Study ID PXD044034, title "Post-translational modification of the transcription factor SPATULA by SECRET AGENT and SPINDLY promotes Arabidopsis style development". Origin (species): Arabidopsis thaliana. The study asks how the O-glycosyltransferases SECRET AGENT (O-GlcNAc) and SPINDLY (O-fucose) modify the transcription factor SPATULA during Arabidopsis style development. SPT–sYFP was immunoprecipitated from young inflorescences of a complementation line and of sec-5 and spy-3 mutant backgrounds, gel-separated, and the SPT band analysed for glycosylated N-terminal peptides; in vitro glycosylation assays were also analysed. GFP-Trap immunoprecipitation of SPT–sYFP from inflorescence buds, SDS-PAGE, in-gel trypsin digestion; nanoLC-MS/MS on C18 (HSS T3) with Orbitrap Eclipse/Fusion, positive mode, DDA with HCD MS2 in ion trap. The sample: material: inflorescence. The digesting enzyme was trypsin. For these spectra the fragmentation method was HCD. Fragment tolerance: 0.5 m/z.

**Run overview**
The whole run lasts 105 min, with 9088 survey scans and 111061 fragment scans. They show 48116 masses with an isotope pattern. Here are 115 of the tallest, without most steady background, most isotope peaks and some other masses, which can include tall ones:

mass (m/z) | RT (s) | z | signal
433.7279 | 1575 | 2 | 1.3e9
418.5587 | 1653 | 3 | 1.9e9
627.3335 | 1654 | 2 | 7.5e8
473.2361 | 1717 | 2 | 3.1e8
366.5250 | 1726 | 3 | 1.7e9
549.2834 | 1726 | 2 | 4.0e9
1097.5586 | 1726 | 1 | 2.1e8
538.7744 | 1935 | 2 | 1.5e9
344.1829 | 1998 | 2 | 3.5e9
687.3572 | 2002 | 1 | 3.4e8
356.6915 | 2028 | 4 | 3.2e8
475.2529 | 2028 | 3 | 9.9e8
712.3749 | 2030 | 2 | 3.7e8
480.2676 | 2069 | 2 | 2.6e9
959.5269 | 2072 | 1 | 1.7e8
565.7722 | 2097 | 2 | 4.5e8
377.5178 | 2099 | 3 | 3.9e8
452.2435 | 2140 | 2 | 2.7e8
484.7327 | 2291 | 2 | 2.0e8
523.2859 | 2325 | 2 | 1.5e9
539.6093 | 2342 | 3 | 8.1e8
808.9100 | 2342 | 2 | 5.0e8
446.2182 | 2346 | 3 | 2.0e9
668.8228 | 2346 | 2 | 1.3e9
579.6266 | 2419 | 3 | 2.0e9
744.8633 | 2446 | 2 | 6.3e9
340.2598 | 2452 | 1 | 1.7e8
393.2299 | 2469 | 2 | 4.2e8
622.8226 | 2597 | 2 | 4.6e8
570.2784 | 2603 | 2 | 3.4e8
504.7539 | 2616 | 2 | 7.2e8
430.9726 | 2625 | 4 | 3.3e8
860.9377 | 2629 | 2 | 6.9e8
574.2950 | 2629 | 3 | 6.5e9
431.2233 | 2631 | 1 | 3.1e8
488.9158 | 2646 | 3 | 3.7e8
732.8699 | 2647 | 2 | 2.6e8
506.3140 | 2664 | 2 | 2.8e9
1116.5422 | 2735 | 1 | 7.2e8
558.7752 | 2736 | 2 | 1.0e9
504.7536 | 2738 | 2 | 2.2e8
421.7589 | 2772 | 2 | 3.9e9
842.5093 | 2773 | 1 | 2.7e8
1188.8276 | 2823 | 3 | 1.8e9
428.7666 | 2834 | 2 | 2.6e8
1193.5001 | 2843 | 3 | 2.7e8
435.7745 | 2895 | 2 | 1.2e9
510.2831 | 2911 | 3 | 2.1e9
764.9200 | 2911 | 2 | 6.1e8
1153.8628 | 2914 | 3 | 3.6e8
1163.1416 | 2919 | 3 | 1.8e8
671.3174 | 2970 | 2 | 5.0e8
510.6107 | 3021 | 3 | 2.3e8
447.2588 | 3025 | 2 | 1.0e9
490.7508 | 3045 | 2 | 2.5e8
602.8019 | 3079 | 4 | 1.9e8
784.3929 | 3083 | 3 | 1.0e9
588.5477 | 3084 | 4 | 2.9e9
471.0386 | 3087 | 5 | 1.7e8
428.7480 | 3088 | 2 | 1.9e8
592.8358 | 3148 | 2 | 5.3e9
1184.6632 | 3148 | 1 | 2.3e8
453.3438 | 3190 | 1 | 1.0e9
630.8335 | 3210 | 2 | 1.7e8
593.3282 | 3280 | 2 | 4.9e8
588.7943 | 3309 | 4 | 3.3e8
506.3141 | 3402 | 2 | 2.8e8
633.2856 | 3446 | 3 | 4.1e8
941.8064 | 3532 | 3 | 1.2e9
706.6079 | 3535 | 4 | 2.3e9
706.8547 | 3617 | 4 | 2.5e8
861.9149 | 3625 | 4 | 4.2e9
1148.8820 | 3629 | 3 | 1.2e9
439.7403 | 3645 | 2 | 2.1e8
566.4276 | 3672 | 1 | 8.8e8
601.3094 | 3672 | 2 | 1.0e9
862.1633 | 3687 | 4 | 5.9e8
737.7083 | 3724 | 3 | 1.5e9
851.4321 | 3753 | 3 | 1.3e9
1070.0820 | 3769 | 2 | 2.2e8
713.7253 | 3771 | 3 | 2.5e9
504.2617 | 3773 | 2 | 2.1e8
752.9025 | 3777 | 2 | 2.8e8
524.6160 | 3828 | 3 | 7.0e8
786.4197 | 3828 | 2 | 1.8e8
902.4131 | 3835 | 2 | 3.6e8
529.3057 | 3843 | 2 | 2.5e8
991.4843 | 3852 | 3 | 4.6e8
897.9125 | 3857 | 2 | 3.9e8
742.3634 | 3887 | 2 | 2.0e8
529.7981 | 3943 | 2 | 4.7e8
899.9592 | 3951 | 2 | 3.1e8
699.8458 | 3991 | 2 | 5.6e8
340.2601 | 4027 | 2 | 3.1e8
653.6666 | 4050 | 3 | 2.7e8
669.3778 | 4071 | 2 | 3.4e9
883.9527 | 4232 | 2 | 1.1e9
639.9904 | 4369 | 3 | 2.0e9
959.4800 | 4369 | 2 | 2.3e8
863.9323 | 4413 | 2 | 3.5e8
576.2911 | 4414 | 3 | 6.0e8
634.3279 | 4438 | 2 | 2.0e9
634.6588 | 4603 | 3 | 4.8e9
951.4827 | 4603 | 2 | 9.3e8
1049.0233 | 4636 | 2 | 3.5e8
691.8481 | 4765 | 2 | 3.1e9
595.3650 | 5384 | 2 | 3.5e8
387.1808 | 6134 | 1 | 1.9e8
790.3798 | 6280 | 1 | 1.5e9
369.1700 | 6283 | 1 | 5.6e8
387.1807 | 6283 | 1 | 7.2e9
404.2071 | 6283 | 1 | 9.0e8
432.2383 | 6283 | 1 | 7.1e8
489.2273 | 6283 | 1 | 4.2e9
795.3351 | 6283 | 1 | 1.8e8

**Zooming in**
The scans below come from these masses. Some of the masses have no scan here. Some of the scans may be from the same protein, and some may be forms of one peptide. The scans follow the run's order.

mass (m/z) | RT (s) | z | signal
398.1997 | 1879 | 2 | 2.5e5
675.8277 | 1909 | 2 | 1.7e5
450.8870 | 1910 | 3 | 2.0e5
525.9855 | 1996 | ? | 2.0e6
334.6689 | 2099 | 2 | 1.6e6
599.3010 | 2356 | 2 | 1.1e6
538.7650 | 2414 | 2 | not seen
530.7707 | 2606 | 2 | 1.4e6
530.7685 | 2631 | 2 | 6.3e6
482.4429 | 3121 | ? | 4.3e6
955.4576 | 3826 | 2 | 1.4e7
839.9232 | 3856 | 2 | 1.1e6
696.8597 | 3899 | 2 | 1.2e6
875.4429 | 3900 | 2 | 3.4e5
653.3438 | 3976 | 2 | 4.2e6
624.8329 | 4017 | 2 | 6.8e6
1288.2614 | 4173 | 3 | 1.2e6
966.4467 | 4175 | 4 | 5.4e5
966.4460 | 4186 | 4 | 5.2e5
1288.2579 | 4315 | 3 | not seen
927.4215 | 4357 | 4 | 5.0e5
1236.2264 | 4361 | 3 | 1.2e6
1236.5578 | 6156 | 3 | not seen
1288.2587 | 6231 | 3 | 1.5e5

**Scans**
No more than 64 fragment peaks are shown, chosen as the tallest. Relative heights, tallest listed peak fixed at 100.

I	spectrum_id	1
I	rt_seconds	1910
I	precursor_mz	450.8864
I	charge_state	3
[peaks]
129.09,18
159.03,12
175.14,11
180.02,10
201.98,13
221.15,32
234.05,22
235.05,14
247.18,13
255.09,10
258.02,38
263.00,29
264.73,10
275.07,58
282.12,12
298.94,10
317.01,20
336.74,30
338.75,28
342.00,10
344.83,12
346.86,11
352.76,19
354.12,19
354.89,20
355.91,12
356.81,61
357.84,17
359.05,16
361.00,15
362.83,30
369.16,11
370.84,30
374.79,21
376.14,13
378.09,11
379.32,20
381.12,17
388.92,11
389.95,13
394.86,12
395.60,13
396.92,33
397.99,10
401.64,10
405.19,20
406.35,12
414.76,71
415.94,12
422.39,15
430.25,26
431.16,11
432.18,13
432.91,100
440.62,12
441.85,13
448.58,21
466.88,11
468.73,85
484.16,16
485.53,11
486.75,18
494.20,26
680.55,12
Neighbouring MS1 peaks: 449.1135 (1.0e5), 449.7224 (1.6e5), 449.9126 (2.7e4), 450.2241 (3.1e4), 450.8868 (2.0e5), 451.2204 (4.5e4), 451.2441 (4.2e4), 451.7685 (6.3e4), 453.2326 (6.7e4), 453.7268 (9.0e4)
Fragment assignments:
275.07  b2
494.20  y4
234.05  y2
354.12  b3-H2O
381.12  y3
441.85  y8²⁺
Peptide matches:
1) HHPPSDSVLM[Oxidation]SK [firm, 98%]
Protein: Transcription factor SPATULA (SPT, Q9FUA4)

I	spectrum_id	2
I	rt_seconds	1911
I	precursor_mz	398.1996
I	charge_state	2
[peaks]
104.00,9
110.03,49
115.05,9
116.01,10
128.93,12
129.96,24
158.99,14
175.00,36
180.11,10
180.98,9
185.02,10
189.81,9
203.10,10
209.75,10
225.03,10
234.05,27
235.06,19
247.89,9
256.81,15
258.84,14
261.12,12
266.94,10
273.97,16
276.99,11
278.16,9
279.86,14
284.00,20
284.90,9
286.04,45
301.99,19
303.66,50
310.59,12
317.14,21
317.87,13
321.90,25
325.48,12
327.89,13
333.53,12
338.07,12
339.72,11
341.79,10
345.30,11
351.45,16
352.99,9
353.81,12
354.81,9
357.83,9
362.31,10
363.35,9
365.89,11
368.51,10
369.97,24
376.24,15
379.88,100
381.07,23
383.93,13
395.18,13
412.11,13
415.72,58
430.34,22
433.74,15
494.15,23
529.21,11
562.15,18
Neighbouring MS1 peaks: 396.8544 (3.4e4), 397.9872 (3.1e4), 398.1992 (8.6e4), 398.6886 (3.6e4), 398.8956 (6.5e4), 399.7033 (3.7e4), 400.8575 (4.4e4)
Compared with scan 1, the neutral mass is about 555.25 Da lighter. The peaks in common include that scan's y2, y3 and y4.
Fragment assignments:
175.00  a2
234.05  y2
129.96  y1-NH3
494.15  y4
381.07  y3
284.00  b3-H2O
301.99  b3
562.15  b5
273.97  a3
185.02  b2-H2O
Peptide matches:
1) DSVLM[Oxidation]SK [good, 90%]
Protein: Transcription factor SPATULA (SPT, Q9FUA4)

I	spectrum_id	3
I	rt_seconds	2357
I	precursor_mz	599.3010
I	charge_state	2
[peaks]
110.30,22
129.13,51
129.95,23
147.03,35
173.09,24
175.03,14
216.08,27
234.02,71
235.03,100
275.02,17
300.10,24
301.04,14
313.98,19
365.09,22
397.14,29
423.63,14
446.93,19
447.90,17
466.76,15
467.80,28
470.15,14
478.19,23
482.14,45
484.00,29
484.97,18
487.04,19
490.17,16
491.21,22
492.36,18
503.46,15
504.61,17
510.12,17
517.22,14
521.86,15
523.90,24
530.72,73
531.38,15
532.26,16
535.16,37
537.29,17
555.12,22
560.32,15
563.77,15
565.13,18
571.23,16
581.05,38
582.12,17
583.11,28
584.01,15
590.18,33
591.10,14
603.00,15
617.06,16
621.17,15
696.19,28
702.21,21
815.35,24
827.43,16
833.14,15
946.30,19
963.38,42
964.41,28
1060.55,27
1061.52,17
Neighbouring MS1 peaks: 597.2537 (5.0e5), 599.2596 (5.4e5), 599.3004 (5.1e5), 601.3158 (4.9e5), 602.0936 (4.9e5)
Fragment assignments:
235.03  b2
530.72  y10²⁺
234.02  y2
129.13  y1-H2O
482.14  y9²⁺
963.38  y9
147.03  y1
590.18  p-H2O²⁺
1060.55  y10
216.08  y2-H2O
815.35  b8-H2O
478.19  y4
365.09  y3
702.21  b7-H2O
946.30  b9-H2O or y9-NH3
1061.52  y10 M+1
621.17  b6
Peptide matches:
1) HPPSDSVLMSK [firm, 99%]
Protein: Transcription factor SPATULA (SPT, Q9FUA4)

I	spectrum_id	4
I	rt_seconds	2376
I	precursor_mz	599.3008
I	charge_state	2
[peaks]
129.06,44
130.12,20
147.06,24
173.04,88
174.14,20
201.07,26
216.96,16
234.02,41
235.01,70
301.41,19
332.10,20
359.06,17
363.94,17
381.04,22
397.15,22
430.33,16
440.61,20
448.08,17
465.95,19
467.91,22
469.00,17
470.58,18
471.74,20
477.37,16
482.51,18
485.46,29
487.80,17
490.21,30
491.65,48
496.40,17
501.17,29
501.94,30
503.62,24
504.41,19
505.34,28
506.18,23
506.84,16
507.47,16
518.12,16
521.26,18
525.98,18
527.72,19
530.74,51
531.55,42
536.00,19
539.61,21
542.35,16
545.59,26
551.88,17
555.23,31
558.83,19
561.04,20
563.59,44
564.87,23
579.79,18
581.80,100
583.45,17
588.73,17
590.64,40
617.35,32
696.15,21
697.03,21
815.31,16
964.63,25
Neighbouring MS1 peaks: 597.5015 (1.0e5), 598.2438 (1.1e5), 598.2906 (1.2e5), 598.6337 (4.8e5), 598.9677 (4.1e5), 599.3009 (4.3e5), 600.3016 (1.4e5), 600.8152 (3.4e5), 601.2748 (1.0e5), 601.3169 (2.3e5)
Same precursor as scan 3 and at about the same time. Shared peaks include scan 3's b2, y1, y2 and y10²⁺.
Fragment assignments:
235.01  b2
530.74  y10²⁺
129.06  y1-H2O
234.02  y2
590.64  p-H2O²⁺
147.06  y1
332.10  b3
815.31  b8-H2O
216.96  b2-H2O or y2-NH3
Peptide matches:
1) HPPSDSVLMSK [good, 95%]
Protein: Transcription factor SPATULA (SPT, Q9FUA4)

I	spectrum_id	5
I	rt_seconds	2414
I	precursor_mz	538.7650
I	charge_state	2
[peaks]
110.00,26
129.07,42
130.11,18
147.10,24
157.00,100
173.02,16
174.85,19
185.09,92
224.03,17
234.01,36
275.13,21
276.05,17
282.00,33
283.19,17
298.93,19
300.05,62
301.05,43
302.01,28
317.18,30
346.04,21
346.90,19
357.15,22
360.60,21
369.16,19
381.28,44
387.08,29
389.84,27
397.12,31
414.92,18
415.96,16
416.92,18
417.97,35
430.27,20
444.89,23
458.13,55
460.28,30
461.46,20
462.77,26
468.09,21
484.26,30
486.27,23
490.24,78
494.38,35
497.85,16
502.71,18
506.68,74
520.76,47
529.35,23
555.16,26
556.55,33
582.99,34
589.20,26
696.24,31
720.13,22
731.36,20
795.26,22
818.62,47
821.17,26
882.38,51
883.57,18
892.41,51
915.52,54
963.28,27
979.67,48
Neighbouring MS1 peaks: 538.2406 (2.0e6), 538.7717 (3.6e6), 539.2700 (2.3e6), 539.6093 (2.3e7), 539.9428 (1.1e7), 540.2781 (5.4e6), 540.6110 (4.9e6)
Compared with scan 1, the neutral mass is about 274.12 Da lighter. Shared peaks include that scan's y2, y3 and y4.
Fragment assignments:
490.24  y9²⁺
882.38  y8
979.67  y9
381.28  y3
129.07  y1-H2O
234.01  y2
494.38  y4
282.00  b3
696.24  b7
397.12  b4
484.26  b5
147.10  y1
795.26  y7
369.16  a4
883.57  y8 M+1
Peptide matches:
1) PPSDSVLM[Oxidation]SK [good, 90%]
Protein: Transcription factor SPATULA (SPT, Q9FUA4)

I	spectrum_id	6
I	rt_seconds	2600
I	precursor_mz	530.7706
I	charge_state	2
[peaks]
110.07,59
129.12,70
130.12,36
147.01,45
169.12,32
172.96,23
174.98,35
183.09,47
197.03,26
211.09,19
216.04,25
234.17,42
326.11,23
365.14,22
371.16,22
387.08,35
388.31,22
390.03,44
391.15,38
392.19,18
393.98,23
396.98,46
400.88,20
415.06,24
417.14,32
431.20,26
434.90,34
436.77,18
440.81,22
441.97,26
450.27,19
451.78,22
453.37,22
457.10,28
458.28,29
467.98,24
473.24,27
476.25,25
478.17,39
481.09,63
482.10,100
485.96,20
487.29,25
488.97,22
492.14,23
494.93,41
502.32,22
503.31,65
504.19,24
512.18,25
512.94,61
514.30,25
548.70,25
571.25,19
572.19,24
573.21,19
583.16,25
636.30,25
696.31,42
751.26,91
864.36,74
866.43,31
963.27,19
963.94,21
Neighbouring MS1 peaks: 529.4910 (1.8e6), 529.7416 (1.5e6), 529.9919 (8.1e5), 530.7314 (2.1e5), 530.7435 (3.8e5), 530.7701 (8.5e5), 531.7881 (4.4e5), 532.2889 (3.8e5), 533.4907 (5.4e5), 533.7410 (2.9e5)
Relative to scan 5, the neutral mass is about 15.99 Da lighter. Shared peaks include scan 5's b4, b7, y1 and y2. Moved by the same mass, divided by the ion's charge: that scan's y3 to 365.14, y4 to 478.17, y8 to 866.43, y9 to 963.27, y9²⁺ to 482.10.
Fragment assignments:
482.10  y9²⁺
129.12  y1-H2O
396.98  b4
147.01  y1
390.03  y7²⁺
234.17  y2
696.31  b7
478.17  y4
866.43  y8
216.04  y2-H2O
583.16  b6
365.14  y3
963.27  y9
Peptide matches:
1) PPSDSVLMSK [firm, 99%]
Protein: Transcription factor SPATULA (SPT, Q9FUA4)

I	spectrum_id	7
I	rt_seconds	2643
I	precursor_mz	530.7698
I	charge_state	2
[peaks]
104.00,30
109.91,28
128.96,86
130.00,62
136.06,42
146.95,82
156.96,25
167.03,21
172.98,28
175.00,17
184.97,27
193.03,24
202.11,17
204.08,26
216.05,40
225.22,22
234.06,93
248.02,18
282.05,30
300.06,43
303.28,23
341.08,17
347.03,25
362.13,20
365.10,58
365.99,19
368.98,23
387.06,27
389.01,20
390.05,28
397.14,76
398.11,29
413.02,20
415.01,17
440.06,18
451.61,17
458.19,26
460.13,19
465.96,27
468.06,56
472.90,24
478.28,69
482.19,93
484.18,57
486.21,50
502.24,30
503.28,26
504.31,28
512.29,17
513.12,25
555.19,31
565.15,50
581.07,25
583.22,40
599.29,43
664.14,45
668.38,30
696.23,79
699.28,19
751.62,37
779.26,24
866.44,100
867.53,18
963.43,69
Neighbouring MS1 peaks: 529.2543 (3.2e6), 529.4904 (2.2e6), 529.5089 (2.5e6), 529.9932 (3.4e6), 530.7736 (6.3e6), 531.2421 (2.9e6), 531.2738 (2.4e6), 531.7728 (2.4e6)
Same precursor as scan 6. The peaks in common include that scan's b7, y1, y2, y3, y4, y8, y9 and y9²⁺.
Fragment assignments:
866.44  y8
482.19  y9²⁺
234.06  y2
128.96  y1-H2O
146.95  y1
696.23  b7
397.14  b4
963.43  y9
478.28  y4
365.10  y3
484.18  b5
664.14  y6
583.22  b6
282.05  b3
104.00  imm M
398.11  b4 M+1
779.26  y7
167.03  a2
365.99  y3 M+1
867.53  y8 M+1
Peptide matches:
1) PPSDSVLMSK [firm, 99%]
Protein: Transcription factor SPATULA (SPT, Q9FUA4)

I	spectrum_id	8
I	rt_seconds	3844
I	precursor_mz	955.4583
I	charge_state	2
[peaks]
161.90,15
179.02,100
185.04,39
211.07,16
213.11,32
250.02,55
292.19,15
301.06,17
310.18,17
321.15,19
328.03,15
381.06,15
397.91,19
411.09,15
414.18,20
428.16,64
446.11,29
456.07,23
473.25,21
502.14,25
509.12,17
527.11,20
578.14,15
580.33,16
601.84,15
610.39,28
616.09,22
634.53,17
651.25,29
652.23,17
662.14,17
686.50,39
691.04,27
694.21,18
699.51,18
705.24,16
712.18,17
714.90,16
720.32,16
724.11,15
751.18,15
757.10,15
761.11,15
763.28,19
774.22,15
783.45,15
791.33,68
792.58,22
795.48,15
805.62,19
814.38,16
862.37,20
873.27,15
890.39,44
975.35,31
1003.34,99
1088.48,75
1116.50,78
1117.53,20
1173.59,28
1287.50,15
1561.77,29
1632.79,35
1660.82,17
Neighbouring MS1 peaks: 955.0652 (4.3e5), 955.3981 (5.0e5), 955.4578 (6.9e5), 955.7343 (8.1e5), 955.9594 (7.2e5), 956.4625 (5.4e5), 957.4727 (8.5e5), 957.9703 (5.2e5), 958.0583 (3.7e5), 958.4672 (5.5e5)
Fragment assignments:
179.02  y1
1003.34  b9
1116.50  b10
791.33  b7
428.16  b4
250.02  y2
890.39  b8
1632.79  a18
1561.77  a17
1173.59  b11
1117.53  b10 M+1
862.37  a8
763.28  a7
321.15  y3
1660.82  b18
662.14  b6 or y8-H2O
774.22  b7-NH3
1287.50  b13
411.09  b4-NH3
873.27  b8-NH3
795.48  b17²⁺
Peptide matches:
1) RVGDFSEVLIGGGSGSAAAC[Carbamidomethyl] [firm, 99%]
Protein: Transcription factor SPATULA (SPT, Q9FUA4)

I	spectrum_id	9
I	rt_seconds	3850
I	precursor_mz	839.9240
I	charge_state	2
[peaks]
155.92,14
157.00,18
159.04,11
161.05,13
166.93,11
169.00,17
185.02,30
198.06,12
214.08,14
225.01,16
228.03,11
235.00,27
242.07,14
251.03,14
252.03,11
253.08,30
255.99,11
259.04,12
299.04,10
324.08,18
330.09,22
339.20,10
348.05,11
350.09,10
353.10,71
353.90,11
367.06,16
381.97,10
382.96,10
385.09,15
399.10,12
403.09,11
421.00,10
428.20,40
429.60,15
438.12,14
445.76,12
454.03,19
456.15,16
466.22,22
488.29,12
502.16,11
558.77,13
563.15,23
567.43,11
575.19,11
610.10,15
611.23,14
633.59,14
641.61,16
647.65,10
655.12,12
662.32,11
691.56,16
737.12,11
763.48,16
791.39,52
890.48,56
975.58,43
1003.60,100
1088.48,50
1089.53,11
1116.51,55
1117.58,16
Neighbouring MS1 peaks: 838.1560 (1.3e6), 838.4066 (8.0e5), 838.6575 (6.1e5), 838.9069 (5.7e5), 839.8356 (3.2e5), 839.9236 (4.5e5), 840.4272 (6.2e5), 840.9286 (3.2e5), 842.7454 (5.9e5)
Against scan 8, the neutral mass is about 231.07 Da lighter. Shared peaks include that scan's b4, b7, b8, b9 and b10.
Fragment assignments:
1003.60  b9
890.48  b8
1116.51  b10
791.39  b7
428.20  b4
563.15  y8
1117.58  b10 M+1
763.48  a7
161.05  y2
488.29  y7-H2O
255.99  b2
575.19  b5
662.32  b6
Peptide matches:
1) RVGDFSEVLIGGGSGSAA [firm, 99%]
Protein: Transcription factor SPATULA (SPT, Q9FUA4)

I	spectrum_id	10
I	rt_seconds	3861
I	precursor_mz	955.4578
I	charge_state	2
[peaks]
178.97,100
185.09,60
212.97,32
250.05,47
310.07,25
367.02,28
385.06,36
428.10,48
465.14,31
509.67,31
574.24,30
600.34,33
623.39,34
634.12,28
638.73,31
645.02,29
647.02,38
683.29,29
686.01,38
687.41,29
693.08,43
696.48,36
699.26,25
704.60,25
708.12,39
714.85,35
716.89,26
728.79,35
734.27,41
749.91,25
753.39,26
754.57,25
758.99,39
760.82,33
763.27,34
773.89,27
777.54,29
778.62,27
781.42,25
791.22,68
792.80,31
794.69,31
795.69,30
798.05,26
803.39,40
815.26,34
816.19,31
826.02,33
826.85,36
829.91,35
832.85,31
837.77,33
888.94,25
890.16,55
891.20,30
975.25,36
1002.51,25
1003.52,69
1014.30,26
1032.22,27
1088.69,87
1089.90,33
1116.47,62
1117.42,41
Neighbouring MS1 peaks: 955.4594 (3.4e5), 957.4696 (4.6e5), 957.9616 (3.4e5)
Same precursor as scan 8 and at about the same time. The peaks in common include scan 8's b4, b7, b9, b10, y1 and y2.
Fragment assignments:
178.97  y1
1003.52  b9
791.22  b7
1116.47  b10
428.10  b4
250.05  y2
1117.42  b10 M+1
Peptide matches:
1) RVGDFSEVLIGGGSGSAAAC[Carbamidomethyl] [firm, 99%]
Protein: Transcription factor SPATULA (SPT, Q9FUA4)

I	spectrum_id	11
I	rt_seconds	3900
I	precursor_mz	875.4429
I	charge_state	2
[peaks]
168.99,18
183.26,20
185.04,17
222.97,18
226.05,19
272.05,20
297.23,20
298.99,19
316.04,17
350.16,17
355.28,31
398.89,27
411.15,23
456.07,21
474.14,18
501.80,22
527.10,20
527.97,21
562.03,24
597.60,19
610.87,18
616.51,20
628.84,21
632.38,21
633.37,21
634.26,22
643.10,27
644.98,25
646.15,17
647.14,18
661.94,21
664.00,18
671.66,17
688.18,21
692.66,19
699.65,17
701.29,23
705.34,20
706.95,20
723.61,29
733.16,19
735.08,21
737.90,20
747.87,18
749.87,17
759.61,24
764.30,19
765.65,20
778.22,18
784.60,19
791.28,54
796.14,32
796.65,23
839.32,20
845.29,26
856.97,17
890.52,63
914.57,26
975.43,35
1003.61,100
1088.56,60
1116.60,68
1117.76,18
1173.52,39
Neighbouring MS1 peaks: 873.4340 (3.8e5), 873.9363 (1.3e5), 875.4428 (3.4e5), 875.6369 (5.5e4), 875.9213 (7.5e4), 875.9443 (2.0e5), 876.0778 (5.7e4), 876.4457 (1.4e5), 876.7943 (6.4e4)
Relative to scan 9, the neutral mass is about 71.04 Da heavier. Recurring here: scan 9's b7, b8, b9 and b10. Moved by the same mass: that scan's y8 to 634.26 (y9 here).
Fragment assignments:
1003.61  b9
1116.60  b10
890.52  b8
1088.56  y13
791.28  b7
1173.52  b11
411.15  b4-NH3
634.26  y9
1117.76  b10 M+1
Peptide matches:
1) RVGDFSEVLIGGGSGSAAA [fair, 70%]
Protein: Transcription factor SPATULA (SPT, Q9FUA4), if the peptide is right

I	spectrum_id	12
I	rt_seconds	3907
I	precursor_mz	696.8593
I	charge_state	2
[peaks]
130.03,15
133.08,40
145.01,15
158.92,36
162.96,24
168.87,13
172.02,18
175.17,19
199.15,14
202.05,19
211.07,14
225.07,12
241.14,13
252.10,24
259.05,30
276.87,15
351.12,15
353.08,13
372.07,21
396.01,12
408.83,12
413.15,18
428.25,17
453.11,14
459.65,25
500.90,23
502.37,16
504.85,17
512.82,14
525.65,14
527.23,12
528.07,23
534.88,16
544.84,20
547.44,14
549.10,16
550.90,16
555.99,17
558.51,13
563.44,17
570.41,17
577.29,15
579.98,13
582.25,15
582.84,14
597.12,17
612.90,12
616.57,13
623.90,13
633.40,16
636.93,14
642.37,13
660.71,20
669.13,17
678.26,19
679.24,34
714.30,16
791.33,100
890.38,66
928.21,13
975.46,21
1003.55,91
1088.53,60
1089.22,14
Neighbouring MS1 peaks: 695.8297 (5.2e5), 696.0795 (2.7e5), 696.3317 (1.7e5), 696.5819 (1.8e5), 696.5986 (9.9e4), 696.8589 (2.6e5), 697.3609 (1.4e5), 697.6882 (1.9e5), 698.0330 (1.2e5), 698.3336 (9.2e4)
Against scan 9, the neutral mass is about 286.13 Da lighter. Shared peaks include scan 9's b4, b7, b8 and b9.
Fragment assignments:
791.33  b7
1003.55  b9
890.38  b8
259.05  y4-H2O
162.96  y2
372.07  y5-H2O
202.05  y3-H2O
428.25  b4
145.01  y2-H2O
Peptide matches:
1) RVGDFSEVLIGGGS [fair, 75%]
Protein: Transcription factor SPATULA (SPT, Q9FUA4), if the peptide is right

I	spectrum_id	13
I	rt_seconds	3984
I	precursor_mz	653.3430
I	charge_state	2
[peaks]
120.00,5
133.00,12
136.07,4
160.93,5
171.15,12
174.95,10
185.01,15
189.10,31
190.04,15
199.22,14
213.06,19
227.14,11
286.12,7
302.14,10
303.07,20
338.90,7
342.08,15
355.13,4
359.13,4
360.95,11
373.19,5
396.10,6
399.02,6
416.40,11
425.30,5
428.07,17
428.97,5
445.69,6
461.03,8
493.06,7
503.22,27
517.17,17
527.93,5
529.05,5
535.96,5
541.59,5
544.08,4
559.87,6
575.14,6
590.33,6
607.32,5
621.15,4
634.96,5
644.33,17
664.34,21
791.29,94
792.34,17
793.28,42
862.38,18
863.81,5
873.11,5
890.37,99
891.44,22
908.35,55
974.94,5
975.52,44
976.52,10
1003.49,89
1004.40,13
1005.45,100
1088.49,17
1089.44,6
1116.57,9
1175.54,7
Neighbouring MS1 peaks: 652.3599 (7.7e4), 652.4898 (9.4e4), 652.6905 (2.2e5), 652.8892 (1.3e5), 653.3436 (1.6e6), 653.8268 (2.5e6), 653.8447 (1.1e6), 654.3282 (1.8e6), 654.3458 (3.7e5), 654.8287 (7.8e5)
Against scan 9, this peptide measures about 373.16 Da lighter. Recurring here: that scan's b4, b5, b7, b8, b9 and b10. Moved by the same mass: that scan's y8 to 190.04 (y3 here).
Fragment assignments:
890.37  b8
791.29  b7
1003.49  b9
891.44  b8 M+1
303.07  y4
862.38  a8
792.34  b7 M+1
428.07  b4
190.04  y3
1004.40  b9 M+1
133.00  y2
1116.57  b10
286.12  y4-NH3
396.10  b7²⁺
575.14  b5
445.69  b8²⁺
120.00  imm F
428.97  b4 M+1
Peptide matches:
1) RVGDFSEVLIGGG [firm, 99%]
Protein: Transcription factor SPATULA (SPT, Q9FUA4)

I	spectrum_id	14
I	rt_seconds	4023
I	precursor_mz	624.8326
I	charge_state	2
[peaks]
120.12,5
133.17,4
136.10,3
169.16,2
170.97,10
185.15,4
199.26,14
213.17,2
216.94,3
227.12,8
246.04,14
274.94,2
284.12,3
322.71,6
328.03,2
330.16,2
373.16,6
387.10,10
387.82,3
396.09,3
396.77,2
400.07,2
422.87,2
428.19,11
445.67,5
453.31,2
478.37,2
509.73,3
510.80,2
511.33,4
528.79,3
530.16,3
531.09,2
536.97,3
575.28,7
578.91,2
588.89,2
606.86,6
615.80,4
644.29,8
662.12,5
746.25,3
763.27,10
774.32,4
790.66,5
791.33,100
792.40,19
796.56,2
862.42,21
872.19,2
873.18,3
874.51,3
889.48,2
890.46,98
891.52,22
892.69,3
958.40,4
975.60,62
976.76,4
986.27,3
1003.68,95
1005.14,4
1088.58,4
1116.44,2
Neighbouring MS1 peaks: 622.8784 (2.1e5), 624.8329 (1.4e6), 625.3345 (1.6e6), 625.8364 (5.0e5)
Relative to scan 13, this peptide measures about 57.02 Da lighter. Shared peaks include that scan's b4, b5, b7, b8, b9, b10 and y2. Moved by the same mass: scan 13's y4 to 246.04 (y3 here).
Fragment assignments:
791.33  b7
890.46  b8
1003.68  b9
891.52  b8 M+1
862.42  a8
792.40  b7 M+1
246.04  y3
428.19  b4
763.27  a7
644.29  b6-H2O
575.28  b5
120.12  imm F
133.17  y2
774.32  b7-NH3
1116.44  b10
Peptide matches:
1) RVGDFSEVLIGG [firm, 99%]
Protein: Transcription factor SPATULA (SPT, Q9FUA4)

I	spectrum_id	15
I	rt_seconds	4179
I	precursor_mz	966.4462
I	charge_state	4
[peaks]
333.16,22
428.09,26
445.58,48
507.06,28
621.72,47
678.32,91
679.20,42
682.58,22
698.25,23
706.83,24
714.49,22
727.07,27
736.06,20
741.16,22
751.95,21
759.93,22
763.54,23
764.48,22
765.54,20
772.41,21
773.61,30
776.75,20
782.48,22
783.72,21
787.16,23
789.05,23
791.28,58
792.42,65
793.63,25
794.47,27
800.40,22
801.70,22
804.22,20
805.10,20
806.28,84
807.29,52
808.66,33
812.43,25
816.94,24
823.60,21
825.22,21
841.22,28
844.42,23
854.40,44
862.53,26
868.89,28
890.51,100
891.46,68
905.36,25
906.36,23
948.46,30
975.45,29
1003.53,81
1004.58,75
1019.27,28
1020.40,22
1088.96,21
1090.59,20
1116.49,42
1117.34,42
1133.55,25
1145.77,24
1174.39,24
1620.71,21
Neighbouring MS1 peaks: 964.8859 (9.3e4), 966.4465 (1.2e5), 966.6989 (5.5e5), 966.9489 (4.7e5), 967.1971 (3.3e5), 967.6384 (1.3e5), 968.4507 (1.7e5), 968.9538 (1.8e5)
Fragment assignments:
890.51  b8
678.32  y7
806.28  y8
1003.53  b9
891.46  b8 M+1
791.28  b7
807.29  y8 M+1
445.58  b8²⁺
679.20  y7 M+1
1116.49  b10
975.45  a9
507.06  y5
1019.27  y10
428.09  b4
1133.55  y11
905.36  y9
759.93  b16²⁺
1020.40  y10 M+1
333.16  y3
Peptide matches:
1) RVGDFSEVLIGGGSGSAAAC[Carbamidomethyl]FGFSGGGNNNNVQGNSSGTR at M+1 [good, 85%]
Protein: Transcription factor SPATULA (SPT, Q9FUA4)

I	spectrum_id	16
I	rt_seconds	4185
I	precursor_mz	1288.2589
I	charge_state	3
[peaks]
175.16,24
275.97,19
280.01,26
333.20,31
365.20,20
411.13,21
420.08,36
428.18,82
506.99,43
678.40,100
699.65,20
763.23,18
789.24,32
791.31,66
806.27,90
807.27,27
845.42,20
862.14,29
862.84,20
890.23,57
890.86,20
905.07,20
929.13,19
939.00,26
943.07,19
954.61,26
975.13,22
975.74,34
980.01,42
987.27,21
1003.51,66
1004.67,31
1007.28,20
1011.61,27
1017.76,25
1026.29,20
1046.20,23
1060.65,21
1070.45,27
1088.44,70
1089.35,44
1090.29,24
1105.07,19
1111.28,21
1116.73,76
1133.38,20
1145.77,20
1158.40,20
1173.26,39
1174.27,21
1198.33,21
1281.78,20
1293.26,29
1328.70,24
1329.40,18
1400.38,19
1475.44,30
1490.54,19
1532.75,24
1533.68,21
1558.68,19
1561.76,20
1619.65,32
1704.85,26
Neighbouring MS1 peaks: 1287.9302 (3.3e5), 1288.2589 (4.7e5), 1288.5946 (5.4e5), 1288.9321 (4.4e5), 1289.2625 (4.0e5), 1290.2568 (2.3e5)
Fragment assignments:
678.40  y7
806.27  y8
428.18  b4
1116.73  b10
1003.51  b9
791.31  b7
890.23  b8
506.99  y5
420.08  y4
789.24  y8-NH3
1619.65  y17
333.20  y3
1004.67  b9 M+1
1475.44  y15
807.27  y8 M+1
1532.75  y16
175.16  y1
411.13  b4-NH3
1533.68  y16 M+1
1133.38  y11
1561.76  a17
275.97  y2
763.23  a7
Peptide matches:
1) RVGDFSEVLIGGGSGSAAAC[Carbamidomethyl]FGFSGGGNNNNVQGNSSGTR at M+1 [good, 90%]
Protein: Transcription factor SPATULA (SPT, Q9FUA4)

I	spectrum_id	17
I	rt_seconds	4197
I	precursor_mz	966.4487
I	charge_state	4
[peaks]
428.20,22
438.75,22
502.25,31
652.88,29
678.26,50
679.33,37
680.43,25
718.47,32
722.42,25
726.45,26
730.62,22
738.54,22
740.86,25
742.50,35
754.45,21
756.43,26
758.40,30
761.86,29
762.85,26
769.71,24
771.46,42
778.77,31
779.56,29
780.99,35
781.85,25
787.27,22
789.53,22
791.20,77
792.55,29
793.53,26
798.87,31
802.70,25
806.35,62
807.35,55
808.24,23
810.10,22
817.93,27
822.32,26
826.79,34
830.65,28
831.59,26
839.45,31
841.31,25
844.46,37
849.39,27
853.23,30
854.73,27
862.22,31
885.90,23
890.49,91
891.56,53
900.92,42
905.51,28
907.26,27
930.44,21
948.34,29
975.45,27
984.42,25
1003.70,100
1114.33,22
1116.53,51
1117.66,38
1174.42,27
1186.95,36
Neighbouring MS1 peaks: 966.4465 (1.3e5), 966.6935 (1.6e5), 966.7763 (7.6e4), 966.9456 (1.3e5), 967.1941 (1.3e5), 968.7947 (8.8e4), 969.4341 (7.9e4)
Fragment assignments:
890.49  b8
791.20  b7
806.35  y8
891.56  b8 M+1
1116.53  b10
678.26  y7
1117.66  b10 M+1
502.25  b9²⁺
905.51  y9
738.54  y15²⁺
428.20  b4
Peptide matches:
1) RVGDFSEVLIGGGSGSAAAC[Carbamidomethyl]FGFSGGGNNNNVQGNSSGTR at M+1 [good, 85%]
Protein: Transcription factor SPATULA (SPT, Q9FUA4)

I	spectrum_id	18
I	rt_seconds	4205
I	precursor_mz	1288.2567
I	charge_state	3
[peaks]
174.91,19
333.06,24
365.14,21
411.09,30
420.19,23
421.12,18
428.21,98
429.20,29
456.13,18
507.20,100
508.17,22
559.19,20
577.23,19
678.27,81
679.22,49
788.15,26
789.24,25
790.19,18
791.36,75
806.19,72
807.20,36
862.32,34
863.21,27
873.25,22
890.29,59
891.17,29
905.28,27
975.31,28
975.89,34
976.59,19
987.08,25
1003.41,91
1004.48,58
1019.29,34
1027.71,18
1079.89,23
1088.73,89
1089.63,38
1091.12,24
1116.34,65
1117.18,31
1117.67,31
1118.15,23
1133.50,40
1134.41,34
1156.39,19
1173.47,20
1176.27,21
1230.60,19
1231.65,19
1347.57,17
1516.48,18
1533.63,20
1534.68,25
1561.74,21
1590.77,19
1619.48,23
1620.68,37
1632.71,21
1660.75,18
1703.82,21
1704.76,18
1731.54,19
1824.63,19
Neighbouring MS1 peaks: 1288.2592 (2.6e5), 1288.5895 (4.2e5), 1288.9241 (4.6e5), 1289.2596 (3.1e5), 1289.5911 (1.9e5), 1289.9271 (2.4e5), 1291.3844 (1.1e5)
Fragment assignments:
507.20  y5
428.21  b4
1003.41  b9
678.27  y7
791.36  b7
806.19  y8
890.29  b8
1004.48  b9 M+1
1133.50  y11
1620.68  y17
807.20  y8 M+1
1134.41  y11 M+1
891.17  b8 M+1
429.20  b4 M+1
905.28  y9
333.06  y3
420.19  y4
508.17  y5 M+1
1703.82  a19
1561.74  a17
1173.47  y24²⁺ or b11
1533.63  y16
1230.60  b12
1824.63  y19
1660.75  b18
Peptide matches:
1) RVGDFSEVLIGGGSGSAAAC[Carbamidomethyl]FGFSGGGNN[Deamidated]NNVQGNSSGTR [tentative, 45%]
2) RVGDFSEVLIGGGSGSAAAC[Carbamidomethyl]FGFSGGGNNN[Deamidated]NVQGNSSGTR [speculative, 25%]
3) RVGDFSEVLIGGGSGSAAAC[Carbamidomethyl]FGFSGGGN[Deamidated]NNNVQGNSSGTR [speculative, 10%]
4) RVGDFSEVLIGGGSGSAAAC[Carbamidomethyl]FGFSGGGNNNN[Deamidated]VQGNSSGTR [speculative, 10%]
The site of the modification is ambiguous.
Protein: Transcription factor SPATULA (SPT, Q9FUA4)

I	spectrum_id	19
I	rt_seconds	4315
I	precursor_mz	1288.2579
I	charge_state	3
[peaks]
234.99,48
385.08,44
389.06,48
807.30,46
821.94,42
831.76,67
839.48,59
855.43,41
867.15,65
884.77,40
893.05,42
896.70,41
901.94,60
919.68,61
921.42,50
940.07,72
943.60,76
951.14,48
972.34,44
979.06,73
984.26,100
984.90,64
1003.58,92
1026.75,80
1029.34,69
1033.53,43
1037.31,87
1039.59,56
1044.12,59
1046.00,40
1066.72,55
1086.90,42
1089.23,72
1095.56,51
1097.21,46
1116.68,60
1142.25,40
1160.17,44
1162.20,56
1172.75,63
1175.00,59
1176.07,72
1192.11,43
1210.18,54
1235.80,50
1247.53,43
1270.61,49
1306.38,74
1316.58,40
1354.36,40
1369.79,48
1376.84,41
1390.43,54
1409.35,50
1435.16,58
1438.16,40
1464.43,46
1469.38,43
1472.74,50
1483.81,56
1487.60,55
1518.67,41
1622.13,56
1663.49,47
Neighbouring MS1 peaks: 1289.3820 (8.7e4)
Fragment assignments: -
Peptide matches: no reliable match

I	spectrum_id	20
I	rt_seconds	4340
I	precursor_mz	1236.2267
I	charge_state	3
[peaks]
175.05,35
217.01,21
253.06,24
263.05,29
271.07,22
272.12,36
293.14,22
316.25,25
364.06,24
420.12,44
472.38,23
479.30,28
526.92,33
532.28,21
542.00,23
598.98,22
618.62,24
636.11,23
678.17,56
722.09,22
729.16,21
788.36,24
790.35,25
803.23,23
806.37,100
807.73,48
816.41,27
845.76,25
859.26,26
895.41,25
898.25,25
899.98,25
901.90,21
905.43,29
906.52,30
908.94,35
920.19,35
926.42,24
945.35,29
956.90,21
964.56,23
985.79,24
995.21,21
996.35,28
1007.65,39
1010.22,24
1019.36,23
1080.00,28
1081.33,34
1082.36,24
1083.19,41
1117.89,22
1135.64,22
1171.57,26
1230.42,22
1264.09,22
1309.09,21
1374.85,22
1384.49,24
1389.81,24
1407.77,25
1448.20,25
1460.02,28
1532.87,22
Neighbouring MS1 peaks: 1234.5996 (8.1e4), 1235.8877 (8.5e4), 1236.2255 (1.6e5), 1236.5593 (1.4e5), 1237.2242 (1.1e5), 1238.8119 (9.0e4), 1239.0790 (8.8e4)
Fragment assignments:
806.37  y8
678.17  y7
420.12  y4
272.12  b3
175.05  y1
905.43  y9
985.79  y20²⁺
788.36  y8-H2O or b18²⁺
1019.36  y10
1135.64  b25-H2O²⁺
Peptide matches:
1) VGDFSEVLIGGGSGSAAAC[Carbamidomethyl]FGFSGGGNNNNVQGNSSGTR at M+1 [tentative, 60%]
Protein: Transcription factor SPATULA (SPT, Q9FUA4), if the peptide is right

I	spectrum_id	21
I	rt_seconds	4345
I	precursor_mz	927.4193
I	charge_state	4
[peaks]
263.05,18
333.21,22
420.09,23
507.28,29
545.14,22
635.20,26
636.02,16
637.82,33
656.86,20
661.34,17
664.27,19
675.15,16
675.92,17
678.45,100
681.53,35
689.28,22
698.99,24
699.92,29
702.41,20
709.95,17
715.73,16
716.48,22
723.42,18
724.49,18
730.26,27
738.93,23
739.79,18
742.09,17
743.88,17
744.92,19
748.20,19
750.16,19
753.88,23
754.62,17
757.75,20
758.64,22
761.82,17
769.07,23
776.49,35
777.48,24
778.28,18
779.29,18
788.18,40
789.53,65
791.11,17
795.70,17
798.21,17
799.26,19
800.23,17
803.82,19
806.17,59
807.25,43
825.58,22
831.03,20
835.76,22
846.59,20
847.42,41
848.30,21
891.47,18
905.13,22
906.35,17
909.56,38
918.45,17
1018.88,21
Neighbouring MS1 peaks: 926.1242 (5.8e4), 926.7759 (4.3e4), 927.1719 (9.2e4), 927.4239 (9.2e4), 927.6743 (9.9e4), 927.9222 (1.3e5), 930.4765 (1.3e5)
Fragment assignments:
678.45  y7
806.17  y8
847.42  b8
681.53  y13²⁺
507.28  y5
635.20  b6
420.09  y4
333.21  y3
848.30  b8 M+1
661.34  y7-NH3
Peptide matches:
1) VGDFSEVLIGGGSGSAAAC[Carbamidomethyl]FGFSGGGNNNNVQGNSSGTR at M+1 [tentative, 50%]
2) VGDFSEVLIGGGSGSAAAC[Carbamidomethyl]FGFSGGGNN[Deamidated]NNVQGNSSGTR [speculative, 10%]
3) VGDFSEVLIGGGSGSAAAC[Carbamidomethyl]FGFSGGGN[Deamidated]NNNVQGNSSGTR [speculative, 10%]
4) VGDFSEVLIGGGSGSAAAC[Carbamidomethyl]FGFSGGGNNN[Deamidated]NVQGNSSGTR [speculative, 10%]
Either deamidation, or the instrument picked a heavier isotope.
Protein: Transcription factor SPATULA (SPT, Q9FUA4), if the peptide is right

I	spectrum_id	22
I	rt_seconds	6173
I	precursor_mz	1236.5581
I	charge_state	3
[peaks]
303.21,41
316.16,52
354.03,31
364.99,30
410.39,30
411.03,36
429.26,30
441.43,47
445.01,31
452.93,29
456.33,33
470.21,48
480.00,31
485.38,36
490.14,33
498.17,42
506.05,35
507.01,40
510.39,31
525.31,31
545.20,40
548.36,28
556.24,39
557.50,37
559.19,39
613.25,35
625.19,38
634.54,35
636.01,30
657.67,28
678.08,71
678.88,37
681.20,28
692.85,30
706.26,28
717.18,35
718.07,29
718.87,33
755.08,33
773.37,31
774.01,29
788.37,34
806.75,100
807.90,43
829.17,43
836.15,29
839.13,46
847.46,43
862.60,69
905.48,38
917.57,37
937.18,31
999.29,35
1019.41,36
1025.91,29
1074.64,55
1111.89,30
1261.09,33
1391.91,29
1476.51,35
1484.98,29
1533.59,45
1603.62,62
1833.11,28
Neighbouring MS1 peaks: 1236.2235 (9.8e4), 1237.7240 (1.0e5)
Fragment assignments:
678.08  y7
1074.64  b11
1533.59  y16
847.46  b8
507.01  y5
905.48  y9
1019.41  y10
1476.51  y15
506.05  b5
510.39  y10²⁺
706.26  a7
Peptide matches:
1) VGDFSEVLIGGGSGSAAAC[Carbamidomethyl]FGFSGGGN[Deamidated]NNNVQGNSSGTR at M+1 [speculative, 30%]
2) VGDFSEVLIGGGSGSAAAC[Carbamidomethyl]FGFSGGGNNN[Deamidated]NVQGNSSGTR at M+1 [speculative, 25%]
3) VGDFSEVLIGGGSGSAAAC[Carbamidomethyl]FGFSGGGNN[Deamidated]NNVQGNSSGTR at M+1 [speculative, 20%]
4) VGDFSEVLIGGGSGSAAAC[Carbamidomethyl]FGFSGGGNNNNVQGNSSGTR at M+2 [speculative, 15%]
Either deamidation, or the instrument picked a heavier isotope.
Protein: Transcription factor SPATULA (SPT, Q9FUA4)

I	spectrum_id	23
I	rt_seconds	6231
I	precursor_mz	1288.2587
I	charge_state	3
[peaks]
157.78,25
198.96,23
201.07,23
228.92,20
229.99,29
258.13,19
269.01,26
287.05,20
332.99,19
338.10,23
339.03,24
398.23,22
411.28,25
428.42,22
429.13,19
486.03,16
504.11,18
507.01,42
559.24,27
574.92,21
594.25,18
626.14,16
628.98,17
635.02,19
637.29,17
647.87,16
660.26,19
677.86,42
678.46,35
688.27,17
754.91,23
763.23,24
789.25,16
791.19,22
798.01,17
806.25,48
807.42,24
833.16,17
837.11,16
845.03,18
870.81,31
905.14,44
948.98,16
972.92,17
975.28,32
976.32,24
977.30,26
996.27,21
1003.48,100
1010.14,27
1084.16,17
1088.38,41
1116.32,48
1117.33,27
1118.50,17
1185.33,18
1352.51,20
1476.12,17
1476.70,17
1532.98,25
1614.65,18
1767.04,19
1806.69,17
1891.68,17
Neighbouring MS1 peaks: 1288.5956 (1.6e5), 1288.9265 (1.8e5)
Fragment assignments:
1003.48  b9
1116.32  b10
806.25  y8
905.14  y9
507.01  y5
677.86  y7
1088.38  a10
975.28  a9
1117.33  b10 M+1
763.23  a7
807.42  y8 M+1
791.19  b7
660.26  y7-H2O
332.99  y3
1806.69  y19-NH3
1891.68  b20
789.25  y8-NH3
Peptide matches:
1) RVGDFSEVLIGGGSGSAAAC[Carbamidomethyl]FGFSGGGNNNNVQGNSSGTR at M+1 [good, 85%]
Protein: Transcription factor SPATULA (SPT, Q9FUA4)

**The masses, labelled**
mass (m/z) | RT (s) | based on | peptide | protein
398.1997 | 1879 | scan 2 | DSVLM[Oxidation]SK | SPT
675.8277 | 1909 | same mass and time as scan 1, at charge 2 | HHPPSDSVLM[Oxidation]SK | SPT
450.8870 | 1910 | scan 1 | HHPPSDSVLM[Oxidation]SK | SPT
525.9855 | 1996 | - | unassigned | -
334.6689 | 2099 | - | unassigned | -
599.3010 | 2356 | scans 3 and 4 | HPPSDSVLMSK | SPT
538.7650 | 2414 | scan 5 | PPSDSVLM[Oxidation]SK | SPT
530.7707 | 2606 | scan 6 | PPSDSVLMSK | SPT
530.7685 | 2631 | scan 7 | PPSDSVLMSK | SPT
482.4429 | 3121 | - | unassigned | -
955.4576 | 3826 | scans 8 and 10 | RVGDFSEVLIGGGSGSAAAC[Carbamidomethyl] | SPT
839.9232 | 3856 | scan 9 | RVGDFSEVLIGGGSGSAA | SPT
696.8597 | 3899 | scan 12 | RVGDFSEVLIGGGS (uncertain) | SPT, if the peptide is right
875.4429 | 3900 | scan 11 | RVGDFSEVLIGGGSGSAAA (uncertain) | SPT, if the peptide is right
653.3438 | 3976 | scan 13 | RVGDFSEVLIGGG | SPT
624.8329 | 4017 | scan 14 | RVGDFSEVLIGG | SPT
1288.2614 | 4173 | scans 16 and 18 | RVGDFSEVLIGGGSGSAAAC[Carbamidomethyl]FGFSGGGNNNNVQGNSSGTR at M+1 | SPT
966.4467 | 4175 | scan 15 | RVGDFSEVLIGGGSGSAAAC[Carbamidomethyl]FGFSGGGNNNNVQGNSSGTR at M+1 | SPT
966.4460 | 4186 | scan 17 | RVGDFSEVLIGGGSGSAAAC[Carbamidomethyl]FGFSGGGNNNNVQGNSSGTR at M+1 | SPT
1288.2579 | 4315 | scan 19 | unassigned | -
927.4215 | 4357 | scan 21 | VGDFSEVLIGGGSGSAAAC[Carbamidomethyl]FGFSGGGNNNNVQGNSSGTR at M+1 (only a guess) | SPT, if the peptide is right
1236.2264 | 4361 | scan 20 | VGDFSEVLIGGGSGSAAAC[Carbamidomethyl]FGFSGGGNNNNVQGNSSGTR at M+1 (uncertain) | SPT, if the peptide is right
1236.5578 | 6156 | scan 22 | VGDFSEVLIGGGSGSAAAC[Carbamidomethyl]FGFSGGGN[Deamidated]NNNVQGNSSGTR at M+1 (uncertain) | SPT
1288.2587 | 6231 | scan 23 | RVGDFSEVLIGGGSGSAAAC[Carbamidomethyl]FGFSGGGNNNNVQGNSSGTR at M+1 | SPT

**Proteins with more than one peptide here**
- Scans 1, 2, 3, 4, 5, 6, 7, 8, 9, 10, 13, 14, 15, 16, 17, 18, 22 and 23: 10 peptides of Transcription factor SPATULA (SPT, Q9FUA4). These scans cover residues 98-149 of its 373 residues. Scans 11, 12, 20 and 21 may belong here too.